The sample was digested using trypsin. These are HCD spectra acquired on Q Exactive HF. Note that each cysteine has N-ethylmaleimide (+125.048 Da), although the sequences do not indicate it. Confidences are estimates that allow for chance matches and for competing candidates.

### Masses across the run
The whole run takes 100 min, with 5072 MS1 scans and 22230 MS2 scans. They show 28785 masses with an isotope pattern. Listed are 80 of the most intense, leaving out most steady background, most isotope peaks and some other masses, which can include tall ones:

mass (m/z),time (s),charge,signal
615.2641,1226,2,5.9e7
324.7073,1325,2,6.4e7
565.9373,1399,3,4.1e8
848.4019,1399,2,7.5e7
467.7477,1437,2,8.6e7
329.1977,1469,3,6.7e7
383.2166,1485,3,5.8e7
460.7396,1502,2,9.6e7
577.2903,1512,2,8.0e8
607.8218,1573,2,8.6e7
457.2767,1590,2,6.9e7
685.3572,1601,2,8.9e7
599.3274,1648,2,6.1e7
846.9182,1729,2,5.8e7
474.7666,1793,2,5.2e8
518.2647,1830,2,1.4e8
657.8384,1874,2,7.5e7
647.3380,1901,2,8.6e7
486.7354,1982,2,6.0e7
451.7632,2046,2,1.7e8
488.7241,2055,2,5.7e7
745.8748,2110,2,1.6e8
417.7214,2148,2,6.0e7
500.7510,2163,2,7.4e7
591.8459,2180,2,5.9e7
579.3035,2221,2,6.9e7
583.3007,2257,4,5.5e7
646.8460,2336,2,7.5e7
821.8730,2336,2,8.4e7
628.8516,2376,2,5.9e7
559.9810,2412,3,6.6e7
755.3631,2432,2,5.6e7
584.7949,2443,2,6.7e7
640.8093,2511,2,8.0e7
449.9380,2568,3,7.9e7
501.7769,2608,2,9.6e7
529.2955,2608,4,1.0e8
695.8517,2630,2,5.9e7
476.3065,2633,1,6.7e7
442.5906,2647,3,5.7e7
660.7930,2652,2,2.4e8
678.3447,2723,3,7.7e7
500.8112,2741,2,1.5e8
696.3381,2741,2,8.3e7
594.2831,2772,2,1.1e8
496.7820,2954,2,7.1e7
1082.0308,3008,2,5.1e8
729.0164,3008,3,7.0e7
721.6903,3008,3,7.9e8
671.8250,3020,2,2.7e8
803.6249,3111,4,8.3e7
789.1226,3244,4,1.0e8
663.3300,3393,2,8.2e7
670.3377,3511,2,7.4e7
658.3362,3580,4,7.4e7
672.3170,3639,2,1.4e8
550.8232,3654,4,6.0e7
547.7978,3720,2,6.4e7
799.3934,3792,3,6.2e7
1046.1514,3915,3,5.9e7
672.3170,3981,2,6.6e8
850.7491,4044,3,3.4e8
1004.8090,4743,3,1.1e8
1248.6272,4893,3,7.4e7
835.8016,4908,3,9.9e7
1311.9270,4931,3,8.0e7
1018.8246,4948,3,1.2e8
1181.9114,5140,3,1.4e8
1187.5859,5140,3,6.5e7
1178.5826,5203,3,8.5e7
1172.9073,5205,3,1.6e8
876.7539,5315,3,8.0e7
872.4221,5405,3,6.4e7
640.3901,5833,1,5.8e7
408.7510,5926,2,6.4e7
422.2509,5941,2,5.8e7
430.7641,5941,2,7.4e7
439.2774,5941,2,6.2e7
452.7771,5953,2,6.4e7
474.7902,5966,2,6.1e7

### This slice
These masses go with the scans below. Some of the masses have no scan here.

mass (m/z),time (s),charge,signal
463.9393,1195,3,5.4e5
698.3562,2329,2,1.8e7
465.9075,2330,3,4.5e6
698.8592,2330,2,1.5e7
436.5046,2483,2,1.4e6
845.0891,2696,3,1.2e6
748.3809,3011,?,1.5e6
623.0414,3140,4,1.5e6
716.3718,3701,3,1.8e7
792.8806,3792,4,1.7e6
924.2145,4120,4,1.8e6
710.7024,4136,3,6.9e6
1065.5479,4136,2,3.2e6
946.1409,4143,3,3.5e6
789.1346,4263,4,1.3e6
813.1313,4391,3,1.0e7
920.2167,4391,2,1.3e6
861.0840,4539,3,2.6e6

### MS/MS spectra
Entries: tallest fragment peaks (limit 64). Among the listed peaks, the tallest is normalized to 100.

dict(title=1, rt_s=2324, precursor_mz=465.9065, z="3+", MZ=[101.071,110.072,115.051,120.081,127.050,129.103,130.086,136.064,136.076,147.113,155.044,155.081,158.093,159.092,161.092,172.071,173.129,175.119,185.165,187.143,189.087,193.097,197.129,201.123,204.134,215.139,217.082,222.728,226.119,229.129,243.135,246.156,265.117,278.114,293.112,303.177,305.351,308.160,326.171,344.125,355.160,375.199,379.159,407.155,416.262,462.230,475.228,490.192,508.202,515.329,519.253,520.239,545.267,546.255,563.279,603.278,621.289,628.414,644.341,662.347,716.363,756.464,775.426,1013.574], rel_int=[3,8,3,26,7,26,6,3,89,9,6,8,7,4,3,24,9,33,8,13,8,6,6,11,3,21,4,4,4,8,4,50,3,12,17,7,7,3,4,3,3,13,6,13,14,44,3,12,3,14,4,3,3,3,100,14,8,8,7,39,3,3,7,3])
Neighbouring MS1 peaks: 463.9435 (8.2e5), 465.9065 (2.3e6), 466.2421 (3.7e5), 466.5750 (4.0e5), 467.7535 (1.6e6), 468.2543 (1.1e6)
Annotation:
- y1, 175.119
- y2, 246.156
- y3, 375.199
- y4, 462.230
- y5, 563.279
- y6, 662.347
- y7, 775.426
- b2, 115.051
- b3, 278.114
- b4, 407.155
- b5, 520.239
- b6, 621.289
- y1-17, 158.093
- y2-17, 229.129
- y5-18, 545.267
- y5-17, 546.255
- y6-18, 644.341
- b6-18, 603.278
- b7-18, 716.363
- a4, 379.159
- int TS-28, 161.092
- int VT-28, 173.129
- int IT-28, 187.143
- int TS, 189.087
- int IT-18, 197.129
- int VT, 201.123
- int IT, 215.139
- int SE, 217.082
- int EI, 243.135
- int YE-28, 265.117
- int YE, 293.112
- Y immonium, 136.076
Peptide: GGYEITIVTSEAR
Confidence: 99%

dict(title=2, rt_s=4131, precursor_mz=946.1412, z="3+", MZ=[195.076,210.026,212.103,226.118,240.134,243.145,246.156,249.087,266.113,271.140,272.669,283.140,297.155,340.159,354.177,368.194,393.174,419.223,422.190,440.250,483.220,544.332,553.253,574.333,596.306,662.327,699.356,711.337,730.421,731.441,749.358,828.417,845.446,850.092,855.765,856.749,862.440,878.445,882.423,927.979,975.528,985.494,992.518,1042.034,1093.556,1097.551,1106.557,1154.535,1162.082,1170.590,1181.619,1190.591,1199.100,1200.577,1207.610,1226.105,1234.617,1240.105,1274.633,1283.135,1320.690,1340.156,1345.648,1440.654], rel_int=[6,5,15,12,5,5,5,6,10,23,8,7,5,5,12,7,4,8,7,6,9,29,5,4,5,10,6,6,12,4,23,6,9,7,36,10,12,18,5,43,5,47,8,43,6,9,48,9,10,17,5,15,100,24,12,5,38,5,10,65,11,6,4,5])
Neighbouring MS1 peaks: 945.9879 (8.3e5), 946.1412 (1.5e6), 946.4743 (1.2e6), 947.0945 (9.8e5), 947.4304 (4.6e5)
Annotation:
- y4, 544.332
- y4^2, 272.669
- y14^2, 878.445
- y15^2, 927.979
- y16^2, 985.494
- y17^2, 1042.034
- y18^2, 1106.557
- y19^2, 1170.590
- y20^2, 1199.100
- y21^2, 1234.617
- y22^2, 1283.135
- y22^3, 855.765
- y23^2, 1340.156
- b3, 271.140
- b4, 368.194
- y6-17, 699.356
- y18-18^2, 1097.551
- y19-17^2, 1162.082
- y20-17^2, 1190.591
- y21-17^2, 1226.105
- y22-17^2, 1274.633
- a3, 243.145
- int NP, 212.103
- int PAG, 226.118
- int NPA, 283.140
- int PAGQ, 354.177
- int PAGQE, 483.220
- int PAGQEI, 596.306
Peptide: GVNPAGQEIDVTCEVQQLLGDNRVR picked at isotope +1
Confidence: 90%

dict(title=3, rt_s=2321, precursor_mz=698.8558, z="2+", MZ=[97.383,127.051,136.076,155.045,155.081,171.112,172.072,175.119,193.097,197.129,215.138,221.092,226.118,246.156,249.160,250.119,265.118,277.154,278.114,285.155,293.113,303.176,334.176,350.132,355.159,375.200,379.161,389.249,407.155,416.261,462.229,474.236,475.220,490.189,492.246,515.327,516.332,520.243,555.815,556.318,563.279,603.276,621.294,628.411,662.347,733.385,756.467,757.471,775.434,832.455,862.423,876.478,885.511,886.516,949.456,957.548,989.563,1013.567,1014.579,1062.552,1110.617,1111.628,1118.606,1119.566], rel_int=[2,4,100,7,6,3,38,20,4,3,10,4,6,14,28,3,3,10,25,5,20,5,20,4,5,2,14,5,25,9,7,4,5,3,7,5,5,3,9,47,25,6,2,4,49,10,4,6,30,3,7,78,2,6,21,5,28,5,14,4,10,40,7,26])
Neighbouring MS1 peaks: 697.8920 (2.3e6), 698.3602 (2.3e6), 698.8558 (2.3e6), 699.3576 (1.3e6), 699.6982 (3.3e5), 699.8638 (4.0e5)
Annotation:
- y1, 175.119
- y2, 246.156
- y3, 375.200
- y4, 462.229
- y5, 563.279
- y6, 662.347
- y7, 775.434
- y8, 876.478
- y9, 989.563
- y10, 1118.606
- b3, 278.114
- b4, 407.155
- b5, 520.243
- b6, 621.294
- b6-18, 603.276
- a3, 250.119
- a4, 379.161
- a5, 492.246
- int GY-28, 193.097
- int IT-18, 197.129
- int IT, 215.138
- int GY, 221.092
- int YE-28, 265.118
- int YE, 293.113
- int GYE, 350.132
- Y immonium, 136.076
Peptide: GGYEITIVTSEAR picked at isotope +1
Confidence: 99%

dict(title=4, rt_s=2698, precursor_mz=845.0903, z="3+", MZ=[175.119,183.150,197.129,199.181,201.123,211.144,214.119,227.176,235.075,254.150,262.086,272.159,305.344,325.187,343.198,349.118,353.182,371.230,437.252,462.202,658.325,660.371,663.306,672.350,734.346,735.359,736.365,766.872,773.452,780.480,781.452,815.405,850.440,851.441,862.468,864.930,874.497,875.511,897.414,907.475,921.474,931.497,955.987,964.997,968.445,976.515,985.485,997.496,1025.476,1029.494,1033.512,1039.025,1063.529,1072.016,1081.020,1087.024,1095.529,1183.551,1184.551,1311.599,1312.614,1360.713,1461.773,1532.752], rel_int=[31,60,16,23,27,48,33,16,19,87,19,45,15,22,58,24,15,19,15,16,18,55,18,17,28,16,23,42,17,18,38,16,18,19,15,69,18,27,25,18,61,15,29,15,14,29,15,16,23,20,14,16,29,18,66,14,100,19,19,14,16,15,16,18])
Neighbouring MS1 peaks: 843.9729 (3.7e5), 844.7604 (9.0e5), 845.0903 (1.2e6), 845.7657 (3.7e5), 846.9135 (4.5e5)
Annotation:
- y3, 343.198
- b3, 214.119
- b15, 1532.752
- b15^2, 766.872
- b16^2, 815.405
- b17^2, 864.930
- b18^2, 921.474
- b19^2, 964.997
- b21^2, 1095.529
- y3-18, 325.187
- b19-18^2, 955.987
- b20-18^2, 1029.494
- b21-17^2, 1087.024
- int SM[Oxidation]N, 349.118
- int LSM[Oxidation]N, 462.202
- int PVLSM[Oxidation]N, 658.325
Peptide: AAAAGFEKGIDRDTEPVLSM[Oxidation]NPLN picked at isotope +1
Confidence: 90%

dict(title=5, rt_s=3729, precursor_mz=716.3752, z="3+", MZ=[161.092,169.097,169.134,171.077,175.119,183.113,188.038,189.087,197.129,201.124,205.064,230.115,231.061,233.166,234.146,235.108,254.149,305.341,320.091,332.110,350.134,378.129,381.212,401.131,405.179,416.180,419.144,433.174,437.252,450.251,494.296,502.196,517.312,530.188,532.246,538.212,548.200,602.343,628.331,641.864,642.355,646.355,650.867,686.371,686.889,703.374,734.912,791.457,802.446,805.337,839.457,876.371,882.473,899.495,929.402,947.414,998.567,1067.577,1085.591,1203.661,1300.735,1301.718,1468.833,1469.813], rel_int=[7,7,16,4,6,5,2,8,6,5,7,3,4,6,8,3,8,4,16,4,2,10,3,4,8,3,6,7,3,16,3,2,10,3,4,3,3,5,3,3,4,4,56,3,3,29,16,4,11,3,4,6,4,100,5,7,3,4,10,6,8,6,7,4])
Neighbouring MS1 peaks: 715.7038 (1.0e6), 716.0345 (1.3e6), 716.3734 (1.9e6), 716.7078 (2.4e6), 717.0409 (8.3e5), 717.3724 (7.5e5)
Annotation:
- y1, 175.119
- y5, 517.312
- y6, 646.355
- y7, 703.374
- y8, 802.446
- y9, 899.495
- y9^2, 450.251
- y10, 998.567
- y11, 1085.591
- b2, 205.064
- b3, 320.091
- b4, 433.174
- b5, 532.246
- b8, 805.337
- b9, 876.371
- b10, 947.414
- y6-18, 628.331
- y9-17, 882.473
- y11-18, 1067.577
- b10-18, 929.402
- a4, 405.179
- int VP-28, 169.134
- int LS-18, 183.113
- int VP, 197.129
- int LS, 201.124
- int TGA, 230.115
- int PVG, 254.149
Peptide: GM[Oxidation]DIVDTGAALSVPVGEATLGR picked at isotope +2
Confidence: 99%

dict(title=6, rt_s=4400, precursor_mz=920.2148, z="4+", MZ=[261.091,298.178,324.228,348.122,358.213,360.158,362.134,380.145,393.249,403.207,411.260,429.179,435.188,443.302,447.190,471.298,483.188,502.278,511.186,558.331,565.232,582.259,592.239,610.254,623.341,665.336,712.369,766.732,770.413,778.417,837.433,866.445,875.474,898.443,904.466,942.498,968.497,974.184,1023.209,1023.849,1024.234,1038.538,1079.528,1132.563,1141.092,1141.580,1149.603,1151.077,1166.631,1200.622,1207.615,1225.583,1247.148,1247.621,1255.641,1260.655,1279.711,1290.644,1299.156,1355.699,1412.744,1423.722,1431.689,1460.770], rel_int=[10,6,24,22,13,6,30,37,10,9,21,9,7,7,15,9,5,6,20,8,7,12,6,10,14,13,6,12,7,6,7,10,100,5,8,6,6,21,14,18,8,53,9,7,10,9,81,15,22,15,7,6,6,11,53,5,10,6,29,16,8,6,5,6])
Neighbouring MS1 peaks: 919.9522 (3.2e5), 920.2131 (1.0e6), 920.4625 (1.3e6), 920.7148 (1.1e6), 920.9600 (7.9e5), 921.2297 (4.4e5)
Annotation:
- y4, 403.207
- y5, 502.278
- y6, 665.336
- y7, 778.417
- y8, 875.474
- y9, 1038.538
- y10, 1166.631
- y11, 1279.711
- y20^2, 1149.603
- y20^3, 766.732
- y22^2, 1255.641
- y22^3, 837.433
- y23^2, 1299.156
- y23^3, 866.445
- y24^2, 1355.699
- y26^2, 1460.770
- y26^3, 974.184
- y27^3, 1023.209
- b3, 380.145
- b4, 511.186
- b5, 610.254
- y20-17^2, 1141.092
- y23-17^2, 1290.644
- b3-18, 362.134
- b5-18, 592.239
- a5, 582.259
- int EM, 261.091
- int LSP, 298.178
- int PLL, 324.228
- int SEM, 348.122
- int FPL, 358.213
- int EMV, 360.158
- int PLLS, 411.260
- int SEMV, 447.190
- int FPLL, 471.298
- int PLLSPD, 623.341
Peptide: YSEMVFPLLSPDPSTNKETNFLKYPIYVGGNR picked at isotope +1
Confidence: 99%

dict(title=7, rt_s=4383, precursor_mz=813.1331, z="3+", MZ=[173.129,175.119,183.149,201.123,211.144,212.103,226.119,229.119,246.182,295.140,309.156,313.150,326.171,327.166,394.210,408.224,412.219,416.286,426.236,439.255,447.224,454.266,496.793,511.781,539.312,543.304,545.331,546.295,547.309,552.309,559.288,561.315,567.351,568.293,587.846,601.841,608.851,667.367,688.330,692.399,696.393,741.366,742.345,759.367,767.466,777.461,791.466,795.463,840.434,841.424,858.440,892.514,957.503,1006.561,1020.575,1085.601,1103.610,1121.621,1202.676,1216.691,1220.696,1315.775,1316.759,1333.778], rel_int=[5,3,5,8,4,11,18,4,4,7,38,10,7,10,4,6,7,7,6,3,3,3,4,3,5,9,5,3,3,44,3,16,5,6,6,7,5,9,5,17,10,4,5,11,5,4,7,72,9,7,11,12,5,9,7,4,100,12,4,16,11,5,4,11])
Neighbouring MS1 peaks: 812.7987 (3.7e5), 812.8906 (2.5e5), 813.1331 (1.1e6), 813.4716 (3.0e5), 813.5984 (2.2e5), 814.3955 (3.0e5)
Annotation:
- y2, 246.182
- y3^2, 173.129
- y4, 416.286
- y5, 545.331
- y6, 692.399
- y7, 791.466
- y9, 1006.561
- y10, 1103.610
- y10^2, 552.309
- y11, 1216.691
- y11^2, 608.851
- y12, 1315.775
- b4, 454.266
- b5, 567.351
- b6, 696.393
- b7, 795.463
- b8, 892.514
- b9, 1020.575
- b10, 1121.621
- b10^2, 561.315
- b11, 1220.696
- b12, 1333.778
- y10-18, 1085.601
- y10-18^2, 543.304
- b11-18, 1202.676
- b11-18^2, 601.841
- b12-17, 1316.759
- a7, 767.466
- int PL-28, 183.149
- int TV, 201.123
- int PL, 211.144
- int PN, 212.103
- int PQ, 226.119
- int LD, 229.119
- int PNT-18, 295.140
- int PQT-18, 309.156
- int PNT, 313.150
- int PLD, 326.171
- int PQT, 327.166
- int PNTV, 412.219
- int VPQT, 426.236
- int PLDI, 439.255
- int VFEA, 447.224
- int PNTVF, 559.288
- int PLDIEV, 667.367
- int PNTVFE, 688.330
Peptide: KPLDIEVPQTVLPNTVFEAVVK picked at isotope +1
Confidence: 99%

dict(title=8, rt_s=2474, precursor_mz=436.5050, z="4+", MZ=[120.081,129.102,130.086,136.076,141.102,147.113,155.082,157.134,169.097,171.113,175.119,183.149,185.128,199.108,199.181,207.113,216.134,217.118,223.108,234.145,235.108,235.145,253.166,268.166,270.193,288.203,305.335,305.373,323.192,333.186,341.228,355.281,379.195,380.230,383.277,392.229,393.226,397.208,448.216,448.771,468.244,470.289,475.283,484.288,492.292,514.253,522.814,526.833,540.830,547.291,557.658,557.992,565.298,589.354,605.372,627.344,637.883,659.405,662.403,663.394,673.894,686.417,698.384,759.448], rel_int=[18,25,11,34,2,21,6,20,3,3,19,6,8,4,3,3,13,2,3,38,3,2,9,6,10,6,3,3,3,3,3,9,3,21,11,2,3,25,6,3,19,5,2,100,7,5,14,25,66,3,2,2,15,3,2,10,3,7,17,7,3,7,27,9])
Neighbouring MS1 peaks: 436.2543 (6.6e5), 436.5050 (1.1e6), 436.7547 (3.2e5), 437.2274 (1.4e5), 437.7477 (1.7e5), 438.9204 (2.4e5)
Annotation:
- y1, 147.113
- y2, 234.145
- y3, 397.208
- y3^2, 199.108
- y4, 468.244
- y5, 565.298
- y9^2, 522.814
- y14^3, 557.658
- b2, 185.128
- b3, 341.228
- b6, 698.384
- b8^2, 484.288
- b8^3, 323.192
- b9^2, 540.830
- b10^2, 589.354
- b11^2, 637.883
- y1-18, 129.102
- y1-17, 130.086
- y2-18, 216.134
- y2-17, 217.118
- y3-18, 379.195
- y5-18, 547.291
- b8-18^2, 475.283
- a2, 157.134
- int PA-28, 141.102
- int PA, 169.097
- int AY-28, 207.113
- int AY, 235.108
- int LR, 270.193
- int LRL, 383.277
- Y immonium, 136.076
- y14^3 iso1, 557.992
Peptide: ALRLEDLRIPPAYSK picked at isotope +1
Confidence: 99%

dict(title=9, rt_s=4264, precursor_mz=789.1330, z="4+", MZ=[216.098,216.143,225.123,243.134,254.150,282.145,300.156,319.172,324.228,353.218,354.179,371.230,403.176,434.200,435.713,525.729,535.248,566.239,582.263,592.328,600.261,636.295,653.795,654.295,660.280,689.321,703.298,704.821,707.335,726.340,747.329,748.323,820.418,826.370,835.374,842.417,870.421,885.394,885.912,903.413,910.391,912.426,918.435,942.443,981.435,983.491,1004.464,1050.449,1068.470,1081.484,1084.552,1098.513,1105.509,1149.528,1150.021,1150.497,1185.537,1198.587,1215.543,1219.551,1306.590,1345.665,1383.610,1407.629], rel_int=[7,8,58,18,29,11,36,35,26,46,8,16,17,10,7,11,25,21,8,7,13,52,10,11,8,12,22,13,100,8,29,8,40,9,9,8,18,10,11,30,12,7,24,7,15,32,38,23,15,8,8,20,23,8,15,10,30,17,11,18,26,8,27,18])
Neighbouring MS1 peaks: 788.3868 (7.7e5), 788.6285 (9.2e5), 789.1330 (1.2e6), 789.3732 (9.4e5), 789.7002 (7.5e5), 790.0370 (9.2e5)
Annotation:
- y2, 403.176
- y3, 566.239
- y4, 703.298
- y6, 903.413
- y7, 1004.464
- y8, 1105.509
- y9, 1219.551
- y10, 1306.590
- y10^2, 653.795
- y11, 1407.629
- y15^2, 885.394
- b2, 243.134
- b3, 300.156
- b2-18, 225.123
- b3-18, 282.145
- int TGG, 216.098
- int GVP, 254.150
- int PII, 324.228
- int PIIMH, 592.328
- y10^2 iso1, 654.295
Peptide: ELGVPIIMHDYLTGGFTSNTTLSHYCR picked at isotope +3
Confidence: 99%

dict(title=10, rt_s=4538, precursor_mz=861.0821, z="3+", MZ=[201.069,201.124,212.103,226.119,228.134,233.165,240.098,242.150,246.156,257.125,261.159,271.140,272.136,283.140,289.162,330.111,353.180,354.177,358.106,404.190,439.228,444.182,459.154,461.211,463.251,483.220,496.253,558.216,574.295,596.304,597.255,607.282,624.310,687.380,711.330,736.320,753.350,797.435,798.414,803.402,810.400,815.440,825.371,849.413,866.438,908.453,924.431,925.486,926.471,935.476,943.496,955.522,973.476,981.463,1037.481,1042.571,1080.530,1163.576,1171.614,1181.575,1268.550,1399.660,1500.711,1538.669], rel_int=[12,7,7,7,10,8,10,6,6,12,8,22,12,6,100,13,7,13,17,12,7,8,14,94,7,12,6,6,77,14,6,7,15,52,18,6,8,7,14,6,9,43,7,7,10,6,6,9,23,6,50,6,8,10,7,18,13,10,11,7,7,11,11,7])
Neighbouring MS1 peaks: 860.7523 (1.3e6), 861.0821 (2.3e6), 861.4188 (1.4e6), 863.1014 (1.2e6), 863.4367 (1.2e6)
Annotation:
- y2, 289.162
- y3, 404.190
- y4, 461.211
- y5, 574.295
- y6, 687.380
- y7, 815.440
- y8, 943.496
- y9, 1042.571
- y10, 1171.614
- y11, 1399.660
- y12, 1500.711
- b3, 271.140
- b5, 439.228
- b6, 496.253
- b7, 624.310
- b8, 753.350
- b9, 866.438
- b10, 981.463
- b11, 1080.530
- b12, 1181.575
- b14, 1538.669
- y2-17, 272.136
- y4-17, 444.182
- y7-18, 797.435
- y7-17, 798.414
- y8-18, 925.486
- y8-17, 926.471
- y8-18^2, 463.251
- b7-17, 607.282
- b8-17, 736.320
- b9-17, 849.413
- b12-18, 1163.576
- int VT, 201.124
- int NP, 212.103
- int PAG, 226.119
- int VQ, 228.134
- int QL, 242.150
- int QQ, 257.125
- int NPA, 283.140
- int TC, 330.111
- int PAGQ, 354.177
- int CE, 358.106
- int TCE, 459.154
- int PAGQE, 483.220
- int PAGQEI, 596.304
Peptide: GVNPAGQEIDVTCEVQQLLGDNR picked at isotope +1
Confidence: 99%

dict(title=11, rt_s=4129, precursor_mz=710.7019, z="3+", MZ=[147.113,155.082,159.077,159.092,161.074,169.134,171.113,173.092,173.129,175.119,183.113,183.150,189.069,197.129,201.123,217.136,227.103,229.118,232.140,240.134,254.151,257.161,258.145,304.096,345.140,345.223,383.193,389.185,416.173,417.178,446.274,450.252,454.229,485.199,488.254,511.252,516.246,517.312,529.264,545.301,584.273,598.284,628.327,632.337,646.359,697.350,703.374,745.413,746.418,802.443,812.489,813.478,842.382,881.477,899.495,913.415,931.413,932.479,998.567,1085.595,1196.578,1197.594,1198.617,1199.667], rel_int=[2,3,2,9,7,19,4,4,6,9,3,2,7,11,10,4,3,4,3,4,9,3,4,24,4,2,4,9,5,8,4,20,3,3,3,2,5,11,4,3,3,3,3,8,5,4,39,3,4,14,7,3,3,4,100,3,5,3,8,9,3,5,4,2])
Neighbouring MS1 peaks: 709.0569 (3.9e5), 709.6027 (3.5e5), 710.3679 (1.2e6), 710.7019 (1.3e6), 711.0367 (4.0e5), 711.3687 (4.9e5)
Annotation:
- y1, 175.119
- y2, 232.140
- y3, 345.223
- y4, 446.274
- y5, 517.312
- y6, 646.359
- y7, 703.374
- y8, 802.443
- y9, 899.495
- y9^2, 450.252
- y10, 998.567
- y11, 1085.595
- b2, 189.069
- b3, 304.096
- b4, 417.178
- b5, 516.246
- b10, 931.413
- y9-18, 881.477
- b9-18, 842.382
- b10-18, 913.415
- a2, 161.074
- a4, 389.185
- a5, 488.254
- int AT-18, 155.082
- int TG, 159.077
- int VP-28, 169.134
- int LG, 171.113
- int AT, 173.092
- int LS-28, 173.129
- int LS-18, 183.113
- int VP, 197.129
- int LS, 201.123
- int DI, 229.118
- int PVG, 254.151
- int DTGA, 345.140
- int PVGE, 383.193
- int PVGEA, 454.229
Peptide: GMDIVDTGAALSVPVGEATLGR picked at isotope +1
Confidence: 99%

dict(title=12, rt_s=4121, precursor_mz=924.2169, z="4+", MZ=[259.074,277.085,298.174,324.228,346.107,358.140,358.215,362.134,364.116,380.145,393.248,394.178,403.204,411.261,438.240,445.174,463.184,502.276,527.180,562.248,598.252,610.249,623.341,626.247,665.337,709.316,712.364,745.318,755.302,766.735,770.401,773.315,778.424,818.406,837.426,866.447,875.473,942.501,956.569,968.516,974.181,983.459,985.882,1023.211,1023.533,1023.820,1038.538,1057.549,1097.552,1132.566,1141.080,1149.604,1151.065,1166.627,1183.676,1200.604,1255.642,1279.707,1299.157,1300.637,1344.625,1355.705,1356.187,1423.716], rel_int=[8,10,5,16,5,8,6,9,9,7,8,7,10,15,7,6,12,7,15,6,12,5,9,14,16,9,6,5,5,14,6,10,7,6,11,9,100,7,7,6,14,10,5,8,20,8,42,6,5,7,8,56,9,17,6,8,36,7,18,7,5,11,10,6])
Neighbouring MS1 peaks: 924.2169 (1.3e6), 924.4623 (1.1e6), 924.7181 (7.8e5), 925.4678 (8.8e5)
Annotation:
- y4, 403.204
- y5, 502.276
- y6, 665.337
- y7, 778.424
- y8, 875.473
- y8^2, 438.240
- y9, 1038.538
- y10, 1166.627
- y11, 1279.707
- y18^2, 1057.549
- y20^2, 1149.604
- y20^3, 766.735
- y22^2, 1255.642
- y22^3, 837.426
- y23^2, 1299.157
- y23^3, 866.447
- y24^2, 1355.705
- y26^3, 974.181
- y27^3, 1023.211
- b3, 380.145
- b4, 527.180
- b5, 626.247
- b6, 773.315
- b8, 983.459
- b28^3, 1097.552
- y20-17^2, 1141.080
- b3-18, 362.134
- b4-64, 463.184
- b5-64, 562.248
- b6-64, 709.316
- b6-18, 755.302
- a5, 598.252
- a6, 745.318
- int EM[Oxidation]-18, 259.074
- int EM[Oxidation], 277.085
- int LSP, 298.174
- int PLL, 324.228
- int SEM[Oxidation]-18, 346.107
- int FPL, 358.215
- int SEM[Oxidation], 364.116
- int M[Oxidation]VF, 394.178
- int PLLS, 411.261
- int PLLSPD, 623.341
Peptide: YSEM[Oxidation]VFPLLSPDPSTNKETNFLKYPIYVGGNR picked at isotope +1
Confidence: 99%

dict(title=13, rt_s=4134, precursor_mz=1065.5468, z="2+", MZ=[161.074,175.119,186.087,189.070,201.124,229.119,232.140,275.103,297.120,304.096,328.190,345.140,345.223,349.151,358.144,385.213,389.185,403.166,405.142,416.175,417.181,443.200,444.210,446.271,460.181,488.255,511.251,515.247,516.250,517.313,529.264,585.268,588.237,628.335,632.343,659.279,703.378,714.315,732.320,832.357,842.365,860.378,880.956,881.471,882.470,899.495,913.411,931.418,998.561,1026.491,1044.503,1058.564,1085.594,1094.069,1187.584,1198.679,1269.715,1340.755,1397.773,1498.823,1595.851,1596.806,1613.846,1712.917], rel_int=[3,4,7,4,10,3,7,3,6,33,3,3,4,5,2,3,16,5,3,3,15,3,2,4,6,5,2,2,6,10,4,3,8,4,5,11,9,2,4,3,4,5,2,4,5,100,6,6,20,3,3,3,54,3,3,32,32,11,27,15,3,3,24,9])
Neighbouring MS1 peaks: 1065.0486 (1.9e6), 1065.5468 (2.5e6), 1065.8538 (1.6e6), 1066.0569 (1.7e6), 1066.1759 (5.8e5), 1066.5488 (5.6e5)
Annotation:
- y1, 175.119
- y2, 232.140
- y3, 345.223
- y4, 446.271
- y5, 517.313
- y7, 703.378
- y9, 899.495
- y10, 998.561
- y11, 1085.594
- y12, 1198.679
- y13, 1269.715
- y14, 1340.755
- y15, 1397.773
- y16, 1498.823
- y17, 1613.846
- y18, 1712.917
- b2, 189.070
- b3, 304.096
- b4, 417.181
- b5, 516.250
- b7, 732.320
- b9, 860.378
- b10, 931.418
- b11, 1044.503
- y6-18, 628.335
- y9-17, 882.470
- y17-18, 1595.851
- b7-18, 714.315
- b9-18, 842.365
- b10-18, 913.411
- b11-18, 1026.491
- a2, 161.074
- a4, 389.185
- a5, 488.255
- int LS, 201.124
- int DI, 229.119
- int DTGA, 345.140
Peptide: GMDIVDTGAALSVPVGEATLGR picked at isotope +1
Confidence: 99%

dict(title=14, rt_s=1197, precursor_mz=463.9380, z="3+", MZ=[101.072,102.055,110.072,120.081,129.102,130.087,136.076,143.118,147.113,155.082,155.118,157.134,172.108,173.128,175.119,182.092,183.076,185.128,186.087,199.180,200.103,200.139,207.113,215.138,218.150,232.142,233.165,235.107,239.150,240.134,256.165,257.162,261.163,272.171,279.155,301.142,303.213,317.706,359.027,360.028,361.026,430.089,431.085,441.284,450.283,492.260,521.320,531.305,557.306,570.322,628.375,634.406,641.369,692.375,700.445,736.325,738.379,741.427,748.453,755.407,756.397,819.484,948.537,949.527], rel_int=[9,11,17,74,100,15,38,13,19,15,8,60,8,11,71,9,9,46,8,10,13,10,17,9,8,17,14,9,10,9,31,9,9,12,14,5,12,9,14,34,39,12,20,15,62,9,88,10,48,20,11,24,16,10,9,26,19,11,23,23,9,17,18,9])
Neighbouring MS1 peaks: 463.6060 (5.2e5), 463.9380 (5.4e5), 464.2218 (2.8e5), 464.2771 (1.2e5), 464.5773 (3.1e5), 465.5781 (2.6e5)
Annotation:
- y1, 175.119
- y2, 303.213
- y3, 450.283
- y4, 521.320
- y4^2, 261.163
- y5, 634.406
- y5^2, 317.706
- y6, 748.453
- y7, 819.484
- y8, 948.537
- y9^2, 531.305
- b2, 257.162
- b4, 441.284
- b5, 570.322
- b6, 641.369
- b7, 755.407
- b2-18, 239.150
- b2-17, 240.134
- b2-18^2, 120.081
- b7-17, 738.379
- Q immonium, 101.072
- E immonium, 102.055
Peptide: KQAIEANLAFKR picked at isotope +1
Confidence: 99%

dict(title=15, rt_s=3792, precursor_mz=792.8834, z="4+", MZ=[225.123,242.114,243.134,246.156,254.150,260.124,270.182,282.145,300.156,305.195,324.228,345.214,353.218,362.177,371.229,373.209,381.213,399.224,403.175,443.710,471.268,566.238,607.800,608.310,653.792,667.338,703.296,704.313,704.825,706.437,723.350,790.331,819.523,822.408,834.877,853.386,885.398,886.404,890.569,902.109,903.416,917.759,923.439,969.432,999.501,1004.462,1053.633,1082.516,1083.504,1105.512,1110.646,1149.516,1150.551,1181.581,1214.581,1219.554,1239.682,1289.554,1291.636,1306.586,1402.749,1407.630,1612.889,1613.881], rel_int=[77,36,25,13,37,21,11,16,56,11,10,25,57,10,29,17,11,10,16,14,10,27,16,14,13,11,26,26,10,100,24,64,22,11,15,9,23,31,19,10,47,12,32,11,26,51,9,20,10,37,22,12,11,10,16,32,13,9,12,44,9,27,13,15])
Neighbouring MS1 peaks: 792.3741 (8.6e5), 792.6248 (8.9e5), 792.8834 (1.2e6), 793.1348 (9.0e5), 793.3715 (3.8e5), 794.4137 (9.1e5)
Annotation:
- y2, 403.175
- y3, 566.238
- y4, 703.296
- y5, 790.331
- y6, 903.416
- y7, 1004.462
- y8, 1105.512
- y9, 1219.554
- y10, 1306.586
- y10^2, 653.792
- y11, 1407.630
- y11^2, 704.313
- y14^2, 834.877
- y15^2, 885.398
- y19^2, 1149.516
- y21^3, 853.386
- y23^3, 923.439
- b2, 243.134
- b3, 300.156
- b4, 399.224
- y10-17, 1289.554
- b2-18, 225.123
- b3-18, 282.145
- b4-18, 381.213
- a4, 371.229
- int GVP, 254.150
- int LGV, 270.182
- int PII, 324.228
- int PIIM[Oxidation]HD, 723.350
Peptide: ELGVPIIM[Oxidation]HDYLTGGFTSNTTLSHYCR picked at isotope +2
Confidence: 98%

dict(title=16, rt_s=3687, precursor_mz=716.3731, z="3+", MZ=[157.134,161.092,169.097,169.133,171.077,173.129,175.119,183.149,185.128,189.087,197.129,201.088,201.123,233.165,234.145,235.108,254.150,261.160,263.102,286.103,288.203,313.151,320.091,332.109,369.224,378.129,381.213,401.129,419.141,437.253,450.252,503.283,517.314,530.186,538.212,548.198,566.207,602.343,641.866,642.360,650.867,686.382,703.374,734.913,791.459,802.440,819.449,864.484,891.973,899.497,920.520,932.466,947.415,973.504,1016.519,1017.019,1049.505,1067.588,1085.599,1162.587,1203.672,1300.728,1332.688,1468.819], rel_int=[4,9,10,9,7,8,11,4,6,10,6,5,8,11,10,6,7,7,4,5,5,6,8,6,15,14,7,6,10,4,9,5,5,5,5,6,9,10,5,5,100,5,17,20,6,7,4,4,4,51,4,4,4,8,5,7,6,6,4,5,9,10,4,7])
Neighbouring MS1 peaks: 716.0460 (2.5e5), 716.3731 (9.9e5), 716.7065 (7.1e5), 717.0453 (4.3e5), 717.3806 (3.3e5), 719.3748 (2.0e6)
Annotation:
- y1, 175.119
- y5, 517.314
- y7, 703.374
- y8, 802.440
- y9, 899.497
- y9^2, 450.252
- y11, 1085.599
- b3, 320.091
- b10, 947.415
- y11-18, 1067.588
- int PVG, 254.150
Peptide: GM[Oxidation]DIVDTGAALSVPVGEATLGR picked at isotope +2
Confidence: 90%

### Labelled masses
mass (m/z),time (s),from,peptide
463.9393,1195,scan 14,KQAIEANLAFKR picked at isotope +1
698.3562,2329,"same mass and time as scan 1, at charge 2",GGYEITIVTSEAR
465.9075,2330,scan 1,GGYEITIVTSEAR
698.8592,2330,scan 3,GGYEITIVTSEAR picked at isotope +1
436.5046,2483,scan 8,ALRLEDLRIPPAYSK picked at isotope +1
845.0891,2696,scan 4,AAAAGFEKGIDRDTEPVLSM[Oxidation]NPLN picked at isotope +1
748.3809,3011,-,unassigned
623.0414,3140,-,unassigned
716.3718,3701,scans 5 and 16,GM[Oxidation]DIVDTGAALSVPVGEATLGR picked at isotope +2
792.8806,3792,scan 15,ELGVPIIM[Oxidation]HDYLTGGFTSNTTLSHYCR picked at isotope +2
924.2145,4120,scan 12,YSEM[Oxidation]VFPLLSPDPSTNKETNFLKYPIYVGGNR picked at isotope +1
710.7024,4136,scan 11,GMDIVDTGAALSVPVGEATLGR picked at isotope +1
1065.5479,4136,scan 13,GMDIVDTGAALSVPVGEATLGR picked at isotope +1
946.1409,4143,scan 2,GVNPAGQEIDVTCEVQQLLGDNRVR picked at isotope +1
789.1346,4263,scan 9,ELGVPIIMHDYLTGGFTSNTTLSHYCR picked at isotope +3
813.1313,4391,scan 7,KPLDIEVPQTVLPNTVFEAVVK picked at isotope +1
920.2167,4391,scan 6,YSEMVFPLLSPDPSTNKETNFLKYPIYVGGNR picked at isotope +1
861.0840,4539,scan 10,GVNPAGQEIDVTCEVQQLLGDNR picked at isotope +1